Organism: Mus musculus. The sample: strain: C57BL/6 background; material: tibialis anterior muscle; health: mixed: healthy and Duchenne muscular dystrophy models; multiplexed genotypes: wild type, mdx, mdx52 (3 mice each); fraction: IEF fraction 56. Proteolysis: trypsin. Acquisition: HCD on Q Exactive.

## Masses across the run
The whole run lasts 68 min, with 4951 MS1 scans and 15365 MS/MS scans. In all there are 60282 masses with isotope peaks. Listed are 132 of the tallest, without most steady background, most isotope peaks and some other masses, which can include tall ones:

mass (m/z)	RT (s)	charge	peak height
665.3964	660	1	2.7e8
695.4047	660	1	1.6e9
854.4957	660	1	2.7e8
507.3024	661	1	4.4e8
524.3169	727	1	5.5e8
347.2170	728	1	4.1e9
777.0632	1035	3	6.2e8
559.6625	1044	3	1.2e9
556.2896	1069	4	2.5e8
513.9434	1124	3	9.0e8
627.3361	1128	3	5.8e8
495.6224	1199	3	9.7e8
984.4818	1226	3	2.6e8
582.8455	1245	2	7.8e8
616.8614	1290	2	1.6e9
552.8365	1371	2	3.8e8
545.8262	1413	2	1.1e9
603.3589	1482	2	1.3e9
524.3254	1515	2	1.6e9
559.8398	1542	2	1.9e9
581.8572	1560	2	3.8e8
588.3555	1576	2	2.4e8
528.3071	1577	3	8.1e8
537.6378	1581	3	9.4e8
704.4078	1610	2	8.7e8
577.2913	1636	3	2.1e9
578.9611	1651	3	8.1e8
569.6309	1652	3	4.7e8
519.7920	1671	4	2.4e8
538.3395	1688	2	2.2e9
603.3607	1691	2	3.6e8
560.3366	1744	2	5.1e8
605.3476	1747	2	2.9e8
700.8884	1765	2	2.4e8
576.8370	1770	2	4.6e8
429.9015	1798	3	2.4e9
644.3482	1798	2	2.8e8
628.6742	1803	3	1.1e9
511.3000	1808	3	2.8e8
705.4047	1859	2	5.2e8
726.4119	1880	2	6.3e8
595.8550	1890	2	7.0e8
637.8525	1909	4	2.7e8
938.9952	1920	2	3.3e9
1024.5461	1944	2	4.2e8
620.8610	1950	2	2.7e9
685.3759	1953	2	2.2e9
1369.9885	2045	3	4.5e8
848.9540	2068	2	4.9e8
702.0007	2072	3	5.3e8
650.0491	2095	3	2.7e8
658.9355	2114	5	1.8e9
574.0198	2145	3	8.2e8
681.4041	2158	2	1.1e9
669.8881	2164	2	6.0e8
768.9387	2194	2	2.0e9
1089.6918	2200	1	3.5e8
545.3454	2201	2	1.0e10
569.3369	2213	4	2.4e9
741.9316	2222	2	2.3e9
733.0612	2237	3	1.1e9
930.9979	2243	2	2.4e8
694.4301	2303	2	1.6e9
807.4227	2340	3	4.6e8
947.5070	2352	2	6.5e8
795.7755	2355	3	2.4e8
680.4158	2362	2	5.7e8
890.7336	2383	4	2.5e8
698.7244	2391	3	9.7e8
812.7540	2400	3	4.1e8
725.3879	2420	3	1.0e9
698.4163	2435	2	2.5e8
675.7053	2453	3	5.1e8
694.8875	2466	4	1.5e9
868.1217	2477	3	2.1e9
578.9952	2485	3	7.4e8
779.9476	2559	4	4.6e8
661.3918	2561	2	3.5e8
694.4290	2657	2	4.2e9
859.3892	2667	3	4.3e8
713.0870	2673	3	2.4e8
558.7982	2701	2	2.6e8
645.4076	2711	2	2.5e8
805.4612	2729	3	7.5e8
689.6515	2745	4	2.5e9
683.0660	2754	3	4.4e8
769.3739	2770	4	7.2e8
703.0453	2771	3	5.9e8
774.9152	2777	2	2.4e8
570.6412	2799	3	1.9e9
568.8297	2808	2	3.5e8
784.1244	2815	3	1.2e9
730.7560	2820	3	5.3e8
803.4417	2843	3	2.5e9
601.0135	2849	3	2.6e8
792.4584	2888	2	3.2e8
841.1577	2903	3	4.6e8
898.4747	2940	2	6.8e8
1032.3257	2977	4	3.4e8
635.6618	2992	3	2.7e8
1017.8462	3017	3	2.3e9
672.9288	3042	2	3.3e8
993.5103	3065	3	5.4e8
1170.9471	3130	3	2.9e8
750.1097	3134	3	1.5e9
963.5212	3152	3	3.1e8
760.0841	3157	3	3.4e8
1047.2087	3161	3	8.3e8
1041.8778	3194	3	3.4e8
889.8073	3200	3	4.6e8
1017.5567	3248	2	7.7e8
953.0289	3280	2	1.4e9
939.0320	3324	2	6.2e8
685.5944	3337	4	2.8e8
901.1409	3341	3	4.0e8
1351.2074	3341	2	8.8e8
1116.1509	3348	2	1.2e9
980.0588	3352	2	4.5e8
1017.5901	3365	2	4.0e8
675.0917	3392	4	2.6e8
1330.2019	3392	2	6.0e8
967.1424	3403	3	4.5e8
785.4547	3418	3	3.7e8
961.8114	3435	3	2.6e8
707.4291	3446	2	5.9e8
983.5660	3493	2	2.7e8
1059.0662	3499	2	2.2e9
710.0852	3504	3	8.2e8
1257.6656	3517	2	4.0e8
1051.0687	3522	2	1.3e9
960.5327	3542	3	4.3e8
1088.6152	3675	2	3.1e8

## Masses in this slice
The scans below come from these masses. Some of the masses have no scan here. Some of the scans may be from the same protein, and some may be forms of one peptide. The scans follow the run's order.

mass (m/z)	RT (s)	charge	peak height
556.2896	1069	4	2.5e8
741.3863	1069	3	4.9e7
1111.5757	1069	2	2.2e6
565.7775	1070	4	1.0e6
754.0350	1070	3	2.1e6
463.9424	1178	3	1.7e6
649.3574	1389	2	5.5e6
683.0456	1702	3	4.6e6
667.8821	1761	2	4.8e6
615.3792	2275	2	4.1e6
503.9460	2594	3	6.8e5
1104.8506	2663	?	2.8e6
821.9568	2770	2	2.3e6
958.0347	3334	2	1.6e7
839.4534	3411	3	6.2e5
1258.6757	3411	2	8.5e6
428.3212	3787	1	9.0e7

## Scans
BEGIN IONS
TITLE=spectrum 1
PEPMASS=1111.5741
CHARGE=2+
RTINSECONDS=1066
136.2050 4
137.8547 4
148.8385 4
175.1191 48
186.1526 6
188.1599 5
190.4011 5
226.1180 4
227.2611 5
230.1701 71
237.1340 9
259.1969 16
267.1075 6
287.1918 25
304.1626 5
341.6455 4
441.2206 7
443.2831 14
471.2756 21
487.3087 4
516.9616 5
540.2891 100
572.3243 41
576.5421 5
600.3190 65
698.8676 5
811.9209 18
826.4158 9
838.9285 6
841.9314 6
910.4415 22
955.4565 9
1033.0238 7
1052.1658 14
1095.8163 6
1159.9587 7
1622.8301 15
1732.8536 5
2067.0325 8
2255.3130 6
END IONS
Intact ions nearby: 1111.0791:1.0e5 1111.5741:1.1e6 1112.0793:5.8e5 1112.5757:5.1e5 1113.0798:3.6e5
Rank 1: (+229.16)-GPSEPEEK(+229.16)PASDVHER - secure, 99%
From: Obscurin (Obscn, A2AAJ9)
Peaks accounted for: 540.2891: y4, 230.1701: cleaved tag, 600.3190: b4, 175.1191: y1, 572.3243: a4, 287.1918: b1, 910.4415: y8, 471.2756: b3, 811.9209: y12++, 259.1969: a1, 1622.8301: y12, 443.2831: a3, 826.4158: b6, 237.1340: int(VH), 955.4565: b7, 441.2206: y3, 841.9314: b12++, 267.1075: int(HE), 698.8676: y10++, 304.1626: y2, 487.3087: int(EK(+229.16))

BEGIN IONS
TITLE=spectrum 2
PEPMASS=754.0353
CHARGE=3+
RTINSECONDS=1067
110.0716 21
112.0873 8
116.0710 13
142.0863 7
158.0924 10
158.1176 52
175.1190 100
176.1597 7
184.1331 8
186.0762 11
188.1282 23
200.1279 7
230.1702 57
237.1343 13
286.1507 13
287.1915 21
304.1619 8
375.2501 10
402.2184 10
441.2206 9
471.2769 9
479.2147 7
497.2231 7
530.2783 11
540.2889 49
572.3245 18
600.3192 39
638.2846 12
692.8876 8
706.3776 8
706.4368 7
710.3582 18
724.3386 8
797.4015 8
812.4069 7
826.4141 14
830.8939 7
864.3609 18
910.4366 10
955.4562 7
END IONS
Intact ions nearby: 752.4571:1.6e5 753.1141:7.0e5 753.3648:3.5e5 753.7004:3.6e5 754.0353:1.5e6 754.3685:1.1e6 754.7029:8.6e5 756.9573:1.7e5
Relative to scan 1, this peptide measures about 37.95 Da heavier. Recurring here: that scan's b1, b3, b4, y1, y2, y3, y4 and y8. Moved by the same mass, divided by the ion's charge: that scan's b6 to 864.3609, y12++ to 830.8939.
Rank 1: (+229.16)-GPSEPEEK(+229.16)PASDVHER with a calcium ion in place of two protons (+37.947 Da); the site is not settled - probable, 90%
From: Obscurin (Obscn, A2AAJ9)
Peaks accounted for: 175.1190: y1, 230.1702: cleaved tag, 540.2889: y4, 600.3192: b4, 110.0716: imm. H, 287.1915: b1, 572.3245: a4, 864.3609: b6, 237.1343: int(VH), 286.1507: y2-H2O, 638.2846: y5-NH3, 158.0924: y1-NH3, 910.4366: y8, 441.2206: y3, 471.2769: b3, 304.1619: y2, 724.3386: y6-H2O, 112.0873: imm. R-NH3, 830.8939: y12++

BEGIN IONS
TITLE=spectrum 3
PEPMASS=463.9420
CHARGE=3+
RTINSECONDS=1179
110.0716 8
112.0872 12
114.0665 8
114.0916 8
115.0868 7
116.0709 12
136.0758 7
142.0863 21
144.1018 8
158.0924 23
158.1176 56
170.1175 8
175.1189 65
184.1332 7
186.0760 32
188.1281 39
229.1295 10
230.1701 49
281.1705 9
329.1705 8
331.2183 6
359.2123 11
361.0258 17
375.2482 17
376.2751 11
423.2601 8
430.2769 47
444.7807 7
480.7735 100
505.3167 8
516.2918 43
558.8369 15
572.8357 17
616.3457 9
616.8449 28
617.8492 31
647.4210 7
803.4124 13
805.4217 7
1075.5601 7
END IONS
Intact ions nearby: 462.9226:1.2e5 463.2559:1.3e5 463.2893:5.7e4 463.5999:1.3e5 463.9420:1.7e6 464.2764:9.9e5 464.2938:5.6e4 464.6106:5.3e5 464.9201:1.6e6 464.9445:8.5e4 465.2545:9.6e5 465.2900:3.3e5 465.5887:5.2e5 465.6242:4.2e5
Rank 1: (+229.16)-EK(+229.16)EDALAR - secure, 99%
From: DnaJ homolog subfamily C member 1 (Dnajc1, Q61712)
Peaks accounted for: 480.7735: b4++, 175.1189: y1, 230.1701: cleaved tag, 430.2769: y4, 516.2918: b5++, 158.0924: y1-NH3, 572.8357: b6++, 112.0872: imm. R-NH3, 359.2123: b1, 229.1295: y2-NH3, 423.2601: b3++, 331.2183: a1

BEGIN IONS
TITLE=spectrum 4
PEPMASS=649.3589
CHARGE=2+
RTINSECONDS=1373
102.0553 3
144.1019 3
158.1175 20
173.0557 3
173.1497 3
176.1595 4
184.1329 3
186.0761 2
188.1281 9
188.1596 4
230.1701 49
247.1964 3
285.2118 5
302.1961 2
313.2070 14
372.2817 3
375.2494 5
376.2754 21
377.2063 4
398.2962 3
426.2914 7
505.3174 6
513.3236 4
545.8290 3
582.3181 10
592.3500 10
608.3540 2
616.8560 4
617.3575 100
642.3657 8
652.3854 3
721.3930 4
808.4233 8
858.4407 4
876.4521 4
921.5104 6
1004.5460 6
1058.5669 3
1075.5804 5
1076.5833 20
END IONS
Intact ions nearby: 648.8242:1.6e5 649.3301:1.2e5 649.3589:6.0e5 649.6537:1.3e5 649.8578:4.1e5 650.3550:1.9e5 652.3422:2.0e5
Rank 1: (+229.16)-M(+15.99)LSESEK(+229.16) - secure, 99%
From: Utrophin (Utrn, E9Q6R7)
Peaks accounted for: 617.3575: precursor-CH4SO++, 230.1701: cleaved tag, 376.2754: y1, 592.3500: y3, 808.4233: y5, 642.3657: b4-CH4SO, 426.2914: b2-CH4SO, 505.3174: y2, 921.5104: y6, 858.4407: b6-CH4SO, 721.3930: y4, 377.2063: b1, 513.3236: b3-CH4SO, 102.0553: imm. E

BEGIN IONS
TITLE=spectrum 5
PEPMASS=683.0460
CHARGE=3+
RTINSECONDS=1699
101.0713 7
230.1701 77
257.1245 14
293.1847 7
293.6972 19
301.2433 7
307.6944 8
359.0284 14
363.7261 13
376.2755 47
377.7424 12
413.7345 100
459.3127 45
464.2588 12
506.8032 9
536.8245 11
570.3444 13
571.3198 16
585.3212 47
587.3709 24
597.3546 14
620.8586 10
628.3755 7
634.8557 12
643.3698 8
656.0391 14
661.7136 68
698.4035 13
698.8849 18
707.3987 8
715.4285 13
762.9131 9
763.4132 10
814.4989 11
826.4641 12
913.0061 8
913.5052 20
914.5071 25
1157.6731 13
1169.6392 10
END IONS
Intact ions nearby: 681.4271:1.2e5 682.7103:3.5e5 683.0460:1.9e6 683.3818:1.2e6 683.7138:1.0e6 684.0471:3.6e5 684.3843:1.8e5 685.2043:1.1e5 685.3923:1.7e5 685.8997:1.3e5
Rank 1: (+229.16)-RK(+100.02)PDTIEVQQM(+15.99)K(+229.16) - uncertain, 60%
From: Moesin (Msn, P26041) (or a close relative), if the peptide is right
Peaks accounted for: 413.7345: b4++, 230.1701: cleaved tag, 661.7136: precursor-CH4SO+++, 376.2755: y1, 585.3212: b7++, 459.3127: y2-CH4SO, 587.3709: y3-CH4SO, 698.8849: b9++, 597.3546: b2-NH3, 715.4285: y4-CH4SO, 1157.6731: y8-CH4SO, 464.2588: b5++, 634.8557: b8++, 826.4641: b4, 814.4989: y5-CH4SO, 763.4132: b10++ isotope, 1169.6392: b7, 762.9131: b10++, 307.6944: b2++, 101.0713: imm. Q

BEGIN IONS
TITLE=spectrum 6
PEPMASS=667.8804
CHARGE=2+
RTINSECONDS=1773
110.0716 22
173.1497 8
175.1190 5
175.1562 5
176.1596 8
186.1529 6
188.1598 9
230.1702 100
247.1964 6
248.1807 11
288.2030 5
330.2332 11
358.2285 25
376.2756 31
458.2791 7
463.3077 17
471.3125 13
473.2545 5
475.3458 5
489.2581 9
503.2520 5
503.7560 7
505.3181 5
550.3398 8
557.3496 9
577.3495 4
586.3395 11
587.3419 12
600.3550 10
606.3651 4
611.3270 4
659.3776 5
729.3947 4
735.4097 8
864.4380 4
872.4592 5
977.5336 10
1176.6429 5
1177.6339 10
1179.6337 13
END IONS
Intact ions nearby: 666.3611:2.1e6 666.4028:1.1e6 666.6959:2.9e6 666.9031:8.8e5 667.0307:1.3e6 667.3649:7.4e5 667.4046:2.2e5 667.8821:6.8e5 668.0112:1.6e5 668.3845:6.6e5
Rank 1: (+229.16)-QLEEETK(+229.16) - probable, 95%
From: Myosin-8 (Myh8, P13542) (or a close relative)
Peaks accounted for: 230.1702: cleaved tag, 376.2756: y1, 358.2285: b1, 471.3125: b2, 330.2332: a1, 600.3550: b3, 977.5336: y6, 735.4097: y4, 606.3651: y3, 729.3947: b4

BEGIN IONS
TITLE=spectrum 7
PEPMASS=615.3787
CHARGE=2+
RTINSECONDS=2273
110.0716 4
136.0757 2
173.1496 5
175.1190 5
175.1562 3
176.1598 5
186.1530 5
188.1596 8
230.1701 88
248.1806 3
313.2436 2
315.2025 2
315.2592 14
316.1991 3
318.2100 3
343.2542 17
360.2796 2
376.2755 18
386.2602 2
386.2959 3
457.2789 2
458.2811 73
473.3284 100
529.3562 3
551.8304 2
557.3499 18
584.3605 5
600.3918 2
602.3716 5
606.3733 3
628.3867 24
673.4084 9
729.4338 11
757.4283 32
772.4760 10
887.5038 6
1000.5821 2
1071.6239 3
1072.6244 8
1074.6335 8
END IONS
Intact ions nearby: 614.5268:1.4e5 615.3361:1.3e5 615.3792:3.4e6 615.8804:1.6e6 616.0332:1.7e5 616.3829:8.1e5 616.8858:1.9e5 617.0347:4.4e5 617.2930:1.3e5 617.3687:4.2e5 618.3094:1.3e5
Rank 1: (+229.16)-LDVAEPK(+229.16) - secure, 99%
From: Obscurin (Obscn, A2AAJ9)
Peaks accounted for: 473.3284: y2, 230.1701: cleaved tag, 458.2811: b2, 757.4283: b5, 628.3867: b4, 376.2755: y1, 557.3499: b3, 343.2542: b1, 315.2592: a1, 729.4338: a5, 772.4760: y5, 673.4084: y4, 887.5038: y6, 602.3716: y3, 584.3605: y3-H2O, 529.3562: a3, 606.3733: precursor-H2O++, 600.3918: a4

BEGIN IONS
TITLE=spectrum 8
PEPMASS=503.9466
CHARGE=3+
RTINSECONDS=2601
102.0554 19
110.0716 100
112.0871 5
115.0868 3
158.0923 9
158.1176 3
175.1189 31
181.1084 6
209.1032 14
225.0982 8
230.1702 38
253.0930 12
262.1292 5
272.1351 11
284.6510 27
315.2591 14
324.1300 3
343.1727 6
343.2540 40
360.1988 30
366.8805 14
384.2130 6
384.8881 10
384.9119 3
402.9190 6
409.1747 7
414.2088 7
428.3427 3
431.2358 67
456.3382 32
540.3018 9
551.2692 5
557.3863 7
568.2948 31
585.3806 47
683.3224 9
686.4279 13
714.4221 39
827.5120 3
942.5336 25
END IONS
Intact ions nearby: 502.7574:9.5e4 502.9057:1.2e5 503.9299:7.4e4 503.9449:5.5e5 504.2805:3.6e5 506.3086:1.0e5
Rank 1: (+229.16)-LLEELDHAANR - secure, 99%
From: Zinc finger HIT domain-containing protein 2 (Znhit2, Q9QY66)
Peaks accounted for: 110.0716: imm. H, 431.2358: y4, 585.3806: b3, 343.2540: b1, 714.4221: b4, 230.1702: cleaved tag, 456.3382: b2, 175.1189: y1, 568.2948: y5, 360.1988: y3, 284.6510: y5++, 942.5336: b6, 102.0554: imm. E, 315.2591: a1, 209.1032: int(HA), 686.4279: a4, 253.0930: int(DH), 272.1351: y2-NH3, 683.3224: y6, 540.3018: b7++, 158.0923: y1-NH3, 225.0982: int(DH-CO), 414.2088: y4-NH3, 557.3863: a3, 181.1084: int(HA-CO), 343.1727: y3-NH3, 551.2692: y5-NH3, 112.0871: imm. R-NH3, 827.5120: b5, 324.1300: int(DHA), 428.3427: a2

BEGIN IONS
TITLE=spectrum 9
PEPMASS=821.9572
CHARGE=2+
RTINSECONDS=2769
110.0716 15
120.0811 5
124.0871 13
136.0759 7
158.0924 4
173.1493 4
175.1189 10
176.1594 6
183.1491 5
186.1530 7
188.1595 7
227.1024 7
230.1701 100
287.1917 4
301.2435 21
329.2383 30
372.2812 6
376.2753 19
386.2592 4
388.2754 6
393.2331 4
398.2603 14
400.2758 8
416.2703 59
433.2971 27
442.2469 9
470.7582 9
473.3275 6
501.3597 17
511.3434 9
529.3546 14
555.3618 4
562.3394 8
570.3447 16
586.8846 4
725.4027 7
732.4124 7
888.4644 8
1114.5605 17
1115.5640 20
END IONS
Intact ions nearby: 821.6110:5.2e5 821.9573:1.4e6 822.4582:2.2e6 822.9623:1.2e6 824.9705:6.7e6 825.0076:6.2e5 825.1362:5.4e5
Rank 1: (+229.16)-VSIPEYYEGK(+229.16) - secure, 99%
From: Fatty acyl-CoA reductase 1 (Far1, Q922J9)
Peaks accounted for: 230.1701: cleaved tag, 416.2703: b2, 329.2383: b1, 433.2971: y2, 301.2435: a1, 1115.5640: y7 isotope, 376.2753: y1, 501.3597: a3, 1114.5605: y7, 398.2603: b2-H2O, 529.3546: b3, 511.3434: b3-H2O, 888.4644: y5, 562.3394: y3, 725.4027: y4, 136.0759: imm. Y, 227.1024: int(PE), 388.2754: a2

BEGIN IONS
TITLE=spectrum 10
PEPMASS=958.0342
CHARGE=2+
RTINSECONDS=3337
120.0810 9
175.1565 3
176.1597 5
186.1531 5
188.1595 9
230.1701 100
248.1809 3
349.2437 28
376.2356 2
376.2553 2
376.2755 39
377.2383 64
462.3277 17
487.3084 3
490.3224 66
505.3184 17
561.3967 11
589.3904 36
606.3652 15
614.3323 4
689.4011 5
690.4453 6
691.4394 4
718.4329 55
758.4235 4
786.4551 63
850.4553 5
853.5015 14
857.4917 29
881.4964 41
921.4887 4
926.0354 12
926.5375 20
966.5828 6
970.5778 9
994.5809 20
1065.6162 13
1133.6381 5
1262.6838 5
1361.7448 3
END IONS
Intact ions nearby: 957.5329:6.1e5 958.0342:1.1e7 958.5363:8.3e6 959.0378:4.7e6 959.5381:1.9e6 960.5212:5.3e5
Rank 1: (+229.16)-FLVEYIAPM(+15.99)TEK(+229.16) - secure, 99%
From: Procollagen-lysine,2-oxoglutarate 5-dioxygenase 1 (Plod1, Q9R0E2)
Peaks accounted for: 230.1701: cleaved tag, 490.3224: b2, 377.2383: b1, 786.4551: y5-CH4SO, 718.4329: b4, 881.4964: b5, 376.2755: y1, 589.3904: b3, 857.4917: y6-CH4SO, 349.2437: a1, 926.5375: precursor-CH4SO++ isotope, 994.5809: b6, 462.3277: a2, 505.3184: y2, 606.3652: y3, 853.5015: a5, 1065.6162: b7, 926.0354: precursor-CH4SO++, 561.3967: a3, 970.5778: y7-CH4SO, 120.0810: imm. F, 966.5828: a6, 850.4553: y5, 1262.6838: y9-CH4SO, 689.4011: y4-CH4SO, 1133.6381: y8-CH4SO, 921.4887: y6, 487.3084: y2-H2O, 1361.7448: y10-CH4SO

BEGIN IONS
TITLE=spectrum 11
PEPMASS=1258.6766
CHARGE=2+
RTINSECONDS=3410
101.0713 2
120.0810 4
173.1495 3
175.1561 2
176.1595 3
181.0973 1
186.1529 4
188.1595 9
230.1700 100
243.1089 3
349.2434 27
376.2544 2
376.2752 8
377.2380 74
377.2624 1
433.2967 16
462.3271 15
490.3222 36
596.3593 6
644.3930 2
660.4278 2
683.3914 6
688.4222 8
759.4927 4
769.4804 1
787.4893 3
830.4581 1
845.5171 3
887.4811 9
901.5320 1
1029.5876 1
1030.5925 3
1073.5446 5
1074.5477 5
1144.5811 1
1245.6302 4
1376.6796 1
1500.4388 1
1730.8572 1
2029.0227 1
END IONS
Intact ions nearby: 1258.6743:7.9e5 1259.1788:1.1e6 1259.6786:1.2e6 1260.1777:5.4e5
Rank 1: (+229.16)-FLPTVGGQLETAGQ(+0.98)GFSYGK(+229.16) - secure, 98%
From: Myozenin-1 (Myoz1, Q9JK37)
Peaks accounted for: 230.1700: cleaved tag, 377.2380: b1, 490.3222: b2, 349.2434: a1, 433.2967: y2, 462.3271: a2, 887.4811: y6, 376.2752: y1, 688.4222: b4, 683.3914: y4, 596.3593: y3, 1074.5477: y8 isotope, 1073.5446: y8, 120.0810: imm. F, 759.4927: a5, 1245.6302: y10, 787.4893: b5, 243.1089: int(GGQ), 660.4278: a4, 101.0713: imm. Q, 830.4581: y5, 1144.5811: y9, 1029.5876: b8, 901.5320: b7, 769.4804: b5-H2O

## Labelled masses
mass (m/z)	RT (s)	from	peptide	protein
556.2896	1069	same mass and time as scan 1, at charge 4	(+229.16)-GPSEPEEK(+229.16)PASDVHER	Obscn
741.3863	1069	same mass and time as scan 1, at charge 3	(+229.16)-GPSEPEEK(+229.16)PASDVHER	Obscn
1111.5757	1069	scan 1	(+229.16)-GPSEPEEK(+229.16)PASDVHER	Obscn
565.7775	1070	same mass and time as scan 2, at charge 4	(+229.16)-GPSEPEEK(+229.16)PASDVHER with a calcium ion in place of two protons (+37.947 Da); the site is not settled	Obscn
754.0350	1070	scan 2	(+229.16)-GPSEPEEK(+229.16)PASDVHER with a calcium ion in place of two protons (+37.947 Da) (unlocalised)	Obscn
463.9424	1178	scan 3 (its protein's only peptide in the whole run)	(+229.16)-EK(+229.16)EDALAR	Dnajc1 (rests on one peptide)
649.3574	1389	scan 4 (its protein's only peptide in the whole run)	(+229.16)-M(+15.99)LSESEK(+229.16)	Utrn (rests on one peptide)
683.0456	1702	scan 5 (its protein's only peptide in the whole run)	(+229.16)-RK(+100.02)PDTIEVQQM(+15.99)K(+229.16) (uncertain)	Msn (or a close relative), if the peptide is right (rests on one peptide)
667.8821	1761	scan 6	(+229.16)-QLEEETK(+229.16)	Myh8 (or a close relative)
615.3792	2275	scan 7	(+229.16)-LDVAEPK(+229.16)	Obscn
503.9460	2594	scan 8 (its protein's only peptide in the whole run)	(+229.16)-LLEELDHAANR	Znhit2 (rests on one peptide)
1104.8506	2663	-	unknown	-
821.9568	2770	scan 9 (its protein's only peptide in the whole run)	(+229.16)-VSIPEYYEGK(+229.16)	Far1 (rests on one peptide)
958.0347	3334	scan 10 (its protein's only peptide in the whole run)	(+229.16)-FLVEYIAPM(+15.99)TEK(+229.16)	Plod1 (rests on one peptide)
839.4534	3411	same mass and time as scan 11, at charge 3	(+229.16)-FLPTVGGQLETAGQ(+0.98)GFSYGK(+229.16)	Myoz1
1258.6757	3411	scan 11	(+229.16)-FLPTVGGQLETAGQ(+0.98)GFSYGK(+229.16)	Myoz1
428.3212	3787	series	likely an ethoxylated polymer, one of a series with steps of C2H4O	-

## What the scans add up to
- Scans 1, 2 and 7: 2 peptides of Obscurin (Obscn, A2AAJ9). These scans cover residues 946-952 and 6301-6316 of its 8886 residues.